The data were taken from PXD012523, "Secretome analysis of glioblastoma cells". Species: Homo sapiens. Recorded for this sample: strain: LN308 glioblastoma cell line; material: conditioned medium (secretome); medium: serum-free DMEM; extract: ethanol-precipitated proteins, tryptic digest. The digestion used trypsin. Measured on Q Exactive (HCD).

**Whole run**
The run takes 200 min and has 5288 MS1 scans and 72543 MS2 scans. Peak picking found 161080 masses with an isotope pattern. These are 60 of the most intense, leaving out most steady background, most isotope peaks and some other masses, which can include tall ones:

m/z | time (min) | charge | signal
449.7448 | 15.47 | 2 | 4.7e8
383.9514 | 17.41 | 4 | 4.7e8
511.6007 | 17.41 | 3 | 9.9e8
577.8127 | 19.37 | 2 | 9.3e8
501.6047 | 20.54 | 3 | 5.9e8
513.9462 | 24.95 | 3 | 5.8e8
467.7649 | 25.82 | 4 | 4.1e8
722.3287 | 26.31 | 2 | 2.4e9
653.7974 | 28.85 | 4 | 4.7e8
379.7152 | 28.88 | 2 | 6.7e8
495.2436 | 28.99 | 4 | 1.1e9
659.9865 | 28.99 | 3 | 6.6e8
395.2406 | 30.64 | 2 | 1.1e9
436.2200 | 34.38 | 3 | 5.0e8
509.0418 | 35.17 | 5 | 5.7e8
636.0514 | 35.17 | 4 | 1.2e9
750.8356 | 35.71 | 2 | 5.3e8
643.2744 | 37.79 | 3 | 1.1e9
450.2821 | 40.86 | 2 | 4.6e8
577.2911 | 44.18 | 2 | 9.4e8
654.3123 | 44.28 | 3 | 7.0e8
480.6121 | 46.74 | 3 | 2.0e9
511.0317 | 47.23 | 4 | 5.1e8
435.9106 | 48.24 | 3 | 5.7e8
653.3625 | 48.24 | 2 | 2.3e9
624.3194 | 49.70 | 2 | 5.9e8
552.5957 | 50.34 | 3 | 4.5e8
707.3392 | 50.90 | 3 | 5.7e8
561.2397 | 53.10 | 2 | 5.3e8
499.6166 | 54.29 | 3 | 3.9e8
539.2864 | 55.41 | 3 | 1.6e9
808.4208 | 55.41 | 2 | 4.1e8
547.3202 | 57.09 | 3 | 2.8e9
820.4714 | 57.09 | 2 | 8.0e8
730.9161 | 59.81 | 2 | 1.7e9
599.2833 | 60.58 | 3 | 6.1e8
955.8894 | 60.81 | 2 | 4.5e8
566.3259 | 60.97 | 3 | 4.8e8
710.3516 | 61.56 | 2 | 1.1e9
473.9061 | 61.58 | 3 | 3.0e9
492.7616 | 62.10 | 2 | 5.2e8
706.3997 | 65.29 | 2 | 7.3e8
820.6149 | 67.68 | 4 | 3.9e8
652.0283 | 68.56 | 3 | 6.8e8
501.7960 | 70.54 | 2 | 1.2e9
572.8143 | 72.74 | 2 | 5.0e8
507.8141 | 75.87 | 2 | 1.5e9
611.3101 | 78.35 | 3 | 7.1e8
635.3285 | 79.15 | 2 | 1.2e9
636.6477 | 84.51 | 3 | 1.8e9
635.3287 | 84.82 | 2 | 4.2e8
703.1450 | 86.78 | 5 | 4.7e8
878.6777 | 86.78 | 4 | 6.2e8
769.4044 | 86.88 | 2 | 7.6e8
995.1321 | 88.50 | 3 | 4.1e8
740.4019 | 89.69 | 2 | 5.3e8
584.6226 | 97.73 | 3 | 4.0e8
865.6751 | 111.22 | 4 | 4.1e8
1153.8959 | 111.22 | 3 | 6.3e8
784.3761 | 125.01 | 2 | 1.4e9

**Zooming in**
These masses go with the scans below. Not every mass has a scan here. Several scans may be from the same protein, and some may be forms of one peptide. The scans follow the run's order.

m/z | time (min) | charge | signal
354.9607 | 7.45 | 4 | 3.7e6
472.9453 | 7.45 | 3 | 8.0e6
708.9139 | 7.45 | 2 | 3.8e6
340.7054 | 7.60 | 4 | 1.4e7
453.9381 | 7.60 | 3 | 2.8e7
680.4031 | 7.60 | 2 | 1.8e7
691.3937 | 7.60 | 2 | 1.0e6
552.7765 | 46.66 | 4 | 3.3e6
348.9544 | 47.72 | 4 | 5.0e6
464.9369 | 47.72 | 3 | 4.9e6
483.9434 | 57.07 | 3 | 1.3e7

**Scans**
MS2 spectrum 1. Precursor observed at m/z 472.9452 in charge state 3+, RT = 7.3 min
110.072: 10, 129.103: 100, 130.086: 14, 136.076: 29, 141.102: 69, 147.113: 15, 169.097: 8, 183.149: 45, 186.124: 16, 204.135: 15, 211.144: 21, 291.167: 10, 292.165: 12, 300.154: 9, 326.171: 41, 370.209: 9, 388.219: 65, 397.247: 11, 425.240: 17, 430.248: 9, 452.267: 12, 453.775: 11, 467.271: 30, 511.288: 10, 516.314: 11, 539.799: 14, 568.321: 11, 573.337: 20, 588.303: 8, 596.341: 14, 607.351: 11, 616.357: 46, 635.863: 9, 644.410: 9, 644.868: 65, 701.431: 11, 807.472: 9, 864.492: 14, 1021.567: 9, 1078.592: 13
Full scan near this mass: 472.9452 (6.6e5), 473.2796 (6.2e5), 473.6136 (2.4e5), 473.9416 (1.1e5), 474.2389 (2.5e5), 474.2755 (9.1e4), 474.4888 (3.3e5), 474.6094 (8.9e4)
Ion assignments: none made
Rank 1: no confident match

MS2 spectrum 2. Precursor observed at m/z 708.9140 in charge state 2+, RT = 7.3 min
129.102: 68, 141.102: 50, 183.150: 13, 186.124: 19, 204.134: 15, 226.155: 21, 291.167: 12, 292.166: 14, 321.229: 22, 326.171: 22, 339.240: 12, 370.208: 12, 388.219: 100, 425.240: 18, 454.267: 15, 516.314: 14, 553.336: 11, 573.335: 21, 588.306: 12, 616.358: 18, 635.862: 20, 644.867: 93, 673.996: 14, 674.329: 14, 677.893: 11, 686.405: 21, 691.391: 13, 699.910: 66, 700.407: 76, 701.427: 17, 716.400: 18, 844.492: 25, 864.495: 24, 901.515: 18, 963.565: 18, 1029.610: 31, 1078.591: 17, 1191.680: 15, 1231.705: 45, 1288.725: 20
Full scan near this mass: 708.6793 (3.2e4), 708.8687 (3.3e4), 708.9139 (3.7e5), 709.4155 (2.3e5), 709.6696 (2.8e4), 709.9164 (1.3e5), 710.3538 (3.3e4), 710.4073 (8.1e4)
Ion assignments:
204.134 y2
291.167 y3
388.219 y4
516.314 y5
701.427 y6
864.495 y7
963.565 y8
1078.591 y9
1191.680 y10
1288.725 y11
644.867 y11^2+
226.155 b2
339.240 b3
454.267 b4
553.336 b5
716.400 b6
901.515 b7
1029.610 b8
635.862 b11^2+
129.102 y1-18
186.124 y2-18
370.208 y4-18
321.229 b3-18
699.910 parent-18^2+
700.407 parent-17^2+
326.171 internal PLD
425.240 internal PLDV
588.306 internal PLDVY
Rank 1: KPLDVYK(cam)KPSGK
How sure: toss-up
Not ruled out: KPLDVYKK(cam)PSGK, long shot
The peaks do not settle the modification site.
From: Autotaxin (ENPP2, Q13822), if the peptide is right

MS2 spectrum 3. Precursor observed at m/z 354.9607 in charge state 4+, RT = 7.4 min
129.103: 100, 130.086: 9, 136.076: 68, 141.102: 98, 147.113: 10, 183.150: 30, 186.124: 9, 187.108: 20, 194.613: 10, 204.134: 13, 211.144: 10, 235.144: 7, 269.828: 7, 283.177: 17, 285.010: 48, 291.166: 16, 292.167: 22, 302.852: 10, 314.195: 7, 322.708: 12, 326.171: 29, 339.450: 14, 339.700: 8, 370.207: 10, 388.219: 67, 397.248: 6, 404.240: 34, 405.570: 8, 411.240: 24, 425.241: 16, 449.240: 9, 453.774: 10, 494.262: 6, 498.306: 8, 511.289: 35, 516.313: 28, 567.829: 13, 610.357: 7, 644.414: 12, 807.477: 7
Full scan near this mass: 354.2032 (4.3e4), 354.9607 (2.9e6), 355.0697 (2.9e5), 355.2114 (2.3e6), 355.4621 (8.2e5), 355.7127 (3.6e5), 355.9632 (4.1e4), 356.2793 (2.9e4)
Ion assignments:
147.113 y1
204.134 y2
291.166 y3
388.219 y4
194.613 y4^2+
516.313 y5
644.414 y6
322.708 y6^2+
807.477 y7
404.240 y7^2+
269.828 y7^3+
453.774 y8^2+
302.852 y8^3+
567.829 y10^2+
411.240 y11^3+
186.124 b1
283.177 b2
511.289 b4
610.357 b5
129.103 y1-18
130.086 y1-17
187.108 y2-17
370.207 y4-18
498.306 y5-18
314.195 y6-17^2+
494.262 b4-17
183.150 internal PL-28
211.144 internal PL
292.167 internal YK
326.171 internal PLD
425.241 internal PLDV
136.076 imm. Y
Rank 1: (cam)-KPLDVYKKPSGK
How sure: likely
Not ruled out: K(cam)PLDVYKKPSGK, long shot
The peaks do not settle the modification site.
From: Autotaxin (ENPP2, Q13822)

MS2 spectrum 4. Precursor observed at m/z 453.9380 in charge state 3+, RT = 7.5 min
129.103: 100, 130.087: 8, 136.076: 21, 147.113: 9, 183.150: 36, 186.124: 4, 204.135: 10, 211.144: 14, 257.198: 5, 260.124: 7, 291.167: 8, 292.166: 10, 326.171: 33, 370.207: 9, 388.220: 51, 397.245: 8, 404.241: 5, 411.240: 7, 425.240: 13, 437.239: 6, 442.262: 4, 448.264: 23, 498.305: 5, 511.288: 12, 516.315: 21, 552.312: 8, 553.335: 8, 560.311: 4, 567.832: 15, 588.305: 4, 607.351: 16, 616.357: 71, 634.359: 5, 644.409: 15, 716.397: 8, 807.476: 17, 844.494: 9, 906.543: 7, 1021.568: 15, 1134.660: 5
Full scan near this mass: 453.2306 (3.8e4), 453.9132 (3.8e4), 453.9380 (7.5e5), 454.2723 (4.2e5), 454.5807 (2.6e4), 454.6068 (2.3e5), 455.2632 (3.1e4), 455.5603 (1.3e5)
Ion assignments:
147.113 y1
204.135 y2
291.167 y3
388.220 y4
516.315 y5
644.409 y6
807.476 y7
404.241 y7^2+
906.543 y8
1021.568 y9
511.288 y9^2+
1134.660 y10
567.832 y10^2+
616.357 y11^2+
411.240 y11^3+
553.335 b5
716.397 b6
844.494 b7
607.351 b11^2+
129.103 y1-18
130.087 y1-17
186.124 y2-18
370.207 y4-18
498.305 y5-18
437.239 b4-17
448.264 parent-17^3+
183.150 internal PL-28
211.144 internal PL
257.198 internal KK
292.166 internal YK
326.171 internal PLD
425.240 internal PLDV
588.305 internal PLDVY
136.076 imm. Y
Rank 1: KPLDVYKKPSGK
How sure: near certain
From: Autotaxin (ENPP2, Q13822)

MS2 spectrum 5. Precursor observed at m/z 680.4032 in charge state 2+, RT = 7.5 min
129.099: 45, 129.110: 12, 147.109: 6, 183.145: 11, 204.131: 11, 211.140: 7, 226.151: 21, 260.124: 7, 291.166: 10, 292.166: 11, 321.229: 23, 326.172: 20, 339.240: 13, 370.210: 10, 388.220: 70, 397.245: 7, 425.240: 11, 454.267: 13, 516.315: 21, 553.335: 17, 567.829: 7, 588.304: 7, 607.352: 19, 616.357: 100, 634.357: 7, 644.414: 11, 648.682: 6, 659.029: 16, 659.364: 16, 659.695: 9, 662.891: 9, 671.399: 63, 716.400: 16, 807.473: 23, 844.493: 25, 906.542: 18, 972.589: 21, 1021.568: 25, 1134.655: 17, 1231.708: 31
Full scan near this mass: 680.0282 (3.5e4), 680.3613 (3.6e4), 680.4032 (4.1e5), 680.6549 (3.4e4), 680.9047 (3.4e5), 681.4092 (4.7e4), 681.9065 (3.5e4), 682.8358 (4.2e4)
Same neutral mass as scan 4, in a different charge state and at about the same time. Recurring here: that scan's y5, y6, y7, y8, y9, y10, y10^2+ and y11^2+.
Ion assignments:
291.166 y3
388.220 y4
516.315 y5
644.414 y6
807.473 y7
906.542 y8
1021.568 y9
1134.655 y10
567.829 y10^2+
1231.708 y11
616.357 y11^2+
339.240 b3
454.267 b4
553.335 b5
716.400 b6
844.493 b7
972.589 b8
607.352 b11^2+
370.210 y4-18
321.229 b3-18
671.399 parent-18^2+
292.166 internal YK
326.172 internal PLD
425.240 internal PLDV
588.304 internal PLDVY
Rank 1: KPLDVYKKPSGK
How sure: near certain
From: Autotaxin (ENPP2, Q13822)

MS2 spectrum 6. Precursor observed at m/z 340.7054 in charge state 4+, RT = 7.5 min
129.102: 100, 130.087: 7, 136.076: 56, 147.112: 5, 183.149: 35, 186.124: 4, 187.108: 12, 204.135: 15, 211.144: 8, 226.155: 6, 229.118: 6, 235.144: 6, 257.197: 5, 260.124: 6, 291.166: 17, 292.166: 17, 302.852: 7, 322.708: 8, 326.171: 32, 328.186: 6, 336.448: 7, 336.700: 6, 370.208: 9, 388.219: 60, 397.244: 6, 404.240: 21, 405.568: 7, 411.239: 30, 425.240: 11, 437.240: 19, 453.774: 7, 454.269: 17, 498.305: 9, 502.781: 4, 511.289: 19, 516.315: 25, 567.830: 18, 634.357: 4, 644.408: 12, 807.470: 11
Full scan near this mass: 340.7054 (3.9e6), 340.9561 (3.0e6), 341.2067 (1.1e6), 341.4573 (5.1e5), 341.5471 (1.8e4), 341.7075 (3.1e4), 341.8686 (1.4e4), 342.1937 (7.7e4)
Same neutral mass as scan 4, at another charge and at about the same time. Shared peaks include that scan's y4, y5, y6, y7, y7^2+, y9^2+, y10^2+ and y11^3+.
Ion assignments:
147.112 y1
204.135 y2
291.166 y3
388.219 y4
516.315 y5
644.408 y6
322.708 y6^2+
807.470 y7
404.240 y7^2+
453.774 y8^2+
302.852 y8^3+
511.289 y9^2+
567.830 y10^2+
411.239 y11^3+
226.155 b2
454.269 b4
129.102 y1-18
130.087 y1-17
186.124 y2-18
187.108 y2-17
370.208 y4-18
498.305 y5-18
437.240 b4-17
336.448 parent-17^4+
183.149 internal PL-28
211.144 internal PL
229.118 internal LD
257.197 internal KK
292.166 internal YK
326.171 internal PLD
328.186 internal LDV
425.240 internal PLDV
136.076 imm. Y
336.700 parent-17^4+ isotope
Rank 1: KPLDVYKKPSGK
How sure: near certain
From: Autotaxin (ENPP2, Q13822)

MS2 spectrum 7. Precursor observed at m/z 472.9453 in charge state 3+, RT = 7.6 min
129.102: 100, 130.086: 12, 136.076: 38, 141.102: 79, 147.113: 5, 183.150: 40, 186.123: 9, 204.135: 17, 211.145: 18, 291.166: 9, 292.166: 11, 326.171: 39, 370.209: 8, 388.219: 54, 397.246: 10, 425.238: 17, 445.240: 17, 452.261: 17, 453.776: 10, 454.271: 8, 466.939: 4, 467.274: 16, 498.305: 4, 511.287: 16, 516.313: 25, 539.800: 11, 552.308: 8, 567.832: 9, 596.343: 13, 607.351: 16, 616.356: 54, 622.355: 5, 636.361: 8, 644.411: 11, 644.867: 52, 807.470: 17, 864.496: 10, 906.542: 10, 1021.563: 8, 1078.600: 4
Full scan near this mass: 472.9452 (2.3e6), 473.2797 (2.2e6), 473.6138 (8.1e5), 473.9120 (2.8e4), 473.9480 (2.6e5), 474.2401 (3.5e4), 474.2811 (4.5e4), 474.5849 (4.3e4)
Against scan 6, the neutral mass is about 57.02 Da heavier. Recurring here: scan 6's y2, y3, y4, y5, y6, y7, y8^2+ and y10^2+. Moved by the same mass: that scan's b4 to 511.287.
Ion assignments:
147.113 y1
204.135 y2
291.166 y3
388.219 y4
516.313 y5
644.411 y6
807.470 y7
906.542 y8
453.776 y8^2+
1021.563 y9
567.832 y10^2+
616.356 y11^2+
186.123 b1
511.287 b4
607.351 b10^2+
129.102 y1-18
130.086 y1-17
370.209 y4-18
498.305 y5-18
466.939 parent-18^3+
467.274 parent-17^3+
183.150 internal PL-28
211.145 internal PL
292.166 internal YK
326.171 internal PLD
425.238 internal PLDV
136.076 imm. Y
Rank 1: (cam)-KPLDVYKKPSGK
How sure: toss-up
Not ruled out: KPLD(cam)VYKKPSGK, long shot; K(cam)PLDVYKKPSGK, long shot
The peaks do not settle the modification site.
From: Autotaxin (ENPP2, Q13822), if the peptide is right

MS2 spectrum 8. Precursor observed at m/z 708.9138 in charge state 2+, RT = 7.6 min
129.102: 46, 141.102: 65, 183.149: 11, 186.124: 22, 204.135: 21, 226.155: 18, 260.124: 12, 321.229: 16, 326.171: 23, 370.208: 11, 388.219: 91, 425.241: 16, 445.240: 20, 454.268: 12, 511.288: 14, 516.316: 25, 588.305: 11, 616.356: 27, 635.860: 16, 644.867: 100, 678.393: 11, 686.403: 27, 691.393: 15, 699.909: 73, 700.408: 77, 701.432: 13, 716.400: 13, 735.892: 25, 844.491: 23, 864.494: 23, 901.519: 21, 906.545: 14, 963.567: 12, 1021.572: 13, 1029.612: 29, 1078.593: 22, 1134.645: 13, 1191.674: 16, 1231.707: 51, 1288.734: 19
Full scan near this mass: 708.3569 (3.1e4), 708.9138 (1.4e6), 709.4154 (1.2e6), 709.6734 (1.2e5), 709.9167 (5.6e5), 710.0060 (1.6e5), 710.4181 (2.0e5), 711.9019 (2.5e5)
Ion assignments: none made
Rank 1: unknown

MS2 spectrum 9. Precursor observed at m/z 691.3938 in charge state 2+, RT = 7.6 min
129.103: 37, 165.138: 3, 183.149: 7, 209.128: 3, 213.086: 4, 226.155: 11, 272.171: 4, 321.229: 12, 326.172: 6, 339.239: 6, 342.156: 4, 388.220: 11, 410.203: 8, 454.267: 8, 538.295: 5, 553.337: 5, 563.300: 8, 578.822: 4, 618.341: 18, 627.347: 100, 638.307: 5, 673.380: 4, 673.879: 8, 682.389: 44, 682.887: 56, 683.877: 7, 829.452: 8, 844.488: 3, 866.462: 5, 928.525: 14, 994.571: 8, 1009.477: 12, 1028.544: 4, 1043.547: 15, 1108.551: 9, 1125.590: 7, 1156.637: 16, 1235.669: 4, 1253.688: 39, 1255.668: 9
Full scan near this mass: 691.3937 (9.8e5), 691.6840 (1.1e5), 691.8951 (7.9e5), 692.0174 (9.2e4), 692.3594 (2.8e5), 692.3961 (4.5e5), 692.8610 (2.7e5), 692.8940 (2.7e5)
Ion assignments: none made
Rank 1: unknown

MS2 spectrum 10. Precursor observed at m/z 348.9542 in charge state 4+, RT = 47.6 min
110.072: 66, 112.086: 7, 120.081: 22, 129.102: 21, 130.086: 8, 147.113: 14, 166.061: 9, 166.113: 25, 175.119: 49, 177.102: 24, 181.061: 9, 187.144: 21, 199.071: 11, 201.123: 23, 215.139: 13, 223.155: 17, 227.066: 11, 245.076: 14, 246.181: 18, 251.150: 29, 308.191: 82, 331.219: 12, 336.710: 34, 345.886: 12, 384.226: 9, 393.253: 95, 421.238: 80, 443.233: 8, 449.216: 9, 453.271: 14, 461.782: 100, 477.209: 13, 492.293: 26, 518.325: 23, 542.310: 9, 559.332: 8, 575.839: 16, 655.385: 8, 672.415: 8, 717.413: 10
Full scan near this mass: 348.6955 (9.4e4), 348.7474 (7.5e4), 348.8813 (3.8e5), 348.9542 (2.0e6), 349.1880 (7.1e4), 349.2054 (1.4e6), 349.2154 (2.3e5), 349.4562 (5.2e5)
Ion assignments:
175.119 y1
331.219 y2
166.113 y2^2+
559.332 y4
672.415 y5
336.710 y5^2+
393.253 y6^2+
461.782 y7^2+
308.191 y7^3+
518.325 y8^2+
345.886 y8^3+
575.839 y9^2+
384.226 y9^3+
443.233 y3-17
655.385 y5-17
453.271 y7-17^2+
215.139 a2
223.155 internal IH-28
227.066 internal ED-18
245.076 internal ED
251.150 internal IH
110.072 imm. H
112.086 imm. R-17
Rank 1: IEDIHLLVERR
How sure: near certain
From: Autotaxin (ENPP2, Q13822)

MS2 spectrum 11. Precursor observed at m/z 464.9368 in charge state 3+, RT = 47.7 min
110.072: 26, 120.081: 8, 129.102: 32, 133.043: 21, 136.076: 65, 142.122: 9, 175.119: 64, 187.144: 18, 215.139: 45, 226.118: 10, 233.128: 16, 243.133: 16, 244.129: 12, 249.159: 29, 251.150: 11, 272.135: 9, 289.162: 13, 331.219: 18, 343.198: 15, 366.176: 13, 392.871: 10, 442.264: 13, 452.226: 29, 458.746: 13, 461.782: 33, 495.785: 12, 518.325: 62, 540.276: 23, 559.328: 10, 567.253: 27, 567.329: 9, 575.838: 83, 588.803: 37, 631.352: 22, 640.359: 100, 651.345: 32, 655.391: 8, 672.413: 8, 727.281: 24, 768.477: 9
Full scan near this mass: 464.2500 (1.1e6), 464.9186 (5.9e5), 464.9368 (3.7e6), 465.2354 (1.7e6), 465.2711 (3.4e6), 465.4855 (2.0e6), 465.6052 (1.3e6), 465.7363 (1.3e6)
The same neutral mass as scan 10, in a different charge state and at about the same time. The peaks in common include that scan's y1, y2, y4, y5, y7^2+, y8^2+ and y9^2+.
Ion assignments:
175.119 y1
331.219 y2
559.328 y4
672.413 y5
461.782 y7^2+
518.325 y8^2+
575.838 y9^2+
640.359 y10^2+
243.133 b2
655.391 y5-17
768.477 y6-17
567.329 y9-17^2+
631.352 y10-18^2+
215.139 a2
251.150 internal IH
366.176 internal DIH
110.072 imm. H
Rank 1: IEDIHLLVERR
How sure: near certain
From: Autotaxin (ENPP2, Q13822)

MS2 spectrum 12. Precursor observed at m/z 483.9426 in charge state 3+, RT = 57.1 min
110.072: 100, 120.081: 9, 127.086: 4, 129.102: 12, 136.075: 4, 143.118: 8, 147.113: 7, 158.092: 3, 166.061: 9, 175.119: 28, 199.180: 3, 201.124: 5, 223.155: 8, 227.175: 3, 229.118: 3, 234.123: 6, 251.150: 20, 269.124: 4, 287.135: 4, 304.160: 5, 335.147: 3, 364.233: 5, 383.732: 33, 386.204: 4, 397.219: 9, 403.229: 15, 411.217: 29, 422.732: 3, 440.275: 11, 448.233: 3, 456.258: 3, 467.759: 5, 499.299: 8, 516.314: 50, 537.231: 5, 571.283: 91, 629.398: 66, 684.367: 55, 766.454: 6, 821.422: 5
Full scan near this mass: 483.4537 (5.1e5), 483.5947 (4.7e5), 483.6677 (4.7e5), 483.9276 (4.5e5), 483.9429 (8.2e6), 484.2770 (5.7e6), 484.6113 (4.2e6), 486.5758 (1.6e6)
Ion assignments:
175.119 y1
304.160 y2
403.229 y3
516.314 y4
629.398 y5
766.454 y6
383.732 y6^2+
440.275 y7^2+
456.258 b3
571.283 b4
684.367 b5
821.422 b6
411.217 b6^2+
467.759 b7^2+
158.092 y1-17
287.135 y2-17
386.204 y3-17
199.180 internal LL-28
201.124 internal DI-28
223.155 internal IH-28
227.175 internal LL
229.118 internal DI
251.150 internal IH
364.233 internal IHL
110.072 imm. H
Rank 1: (cam)-RIEDIHLLVER
How sure: toss-up
Not ruled out: RIE(cam)DIHLLVER, long shot
The peaks do not settle the modification site.
From: Autotaxin (ENPP2, Q13822), if the peptide is right

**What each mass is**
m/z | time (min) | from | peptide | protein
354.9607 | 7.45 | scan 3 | (cam)-KPLDVYKKPSGK (site uncertain) | ENPP2
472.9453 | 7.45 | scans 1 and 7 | (cam)-KPLDVYKKPSGK (uncertain) | ENPP2, if the peptide is right
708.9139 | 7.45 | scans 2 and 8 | KPLDVYK(cam)KPSGK (only a guess) | ENPP2, if the peptide is right
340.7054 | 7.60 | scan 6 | KPLDVYKKPSGK | ENPP2
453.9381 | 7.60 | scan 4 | KPLDVYKKPSGK | ENPP2
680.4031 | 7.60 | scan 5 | KPLDVYKKPSGK | ENPP2
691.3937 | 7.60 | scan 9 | unknown | -
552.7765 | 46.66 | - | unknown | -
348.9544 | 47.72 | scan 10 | IEDIHLLVERR | ENPP2
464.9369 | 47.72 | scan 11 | IEDIHLLVERR | ENPP2
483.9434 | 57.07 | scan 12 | (cam)-RIEDIHLLVER (uncertain) | ENPP2, if the peptide is right

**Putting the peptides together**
- Scans 3, 4, 5, 6, 10 and 11: 2 peptides of Autotaxin (ENPP2, Q13822). These scans cover residues 441-451 and 457-468 of its 863 residues. Scans 2, 7 and 12 may belong here too.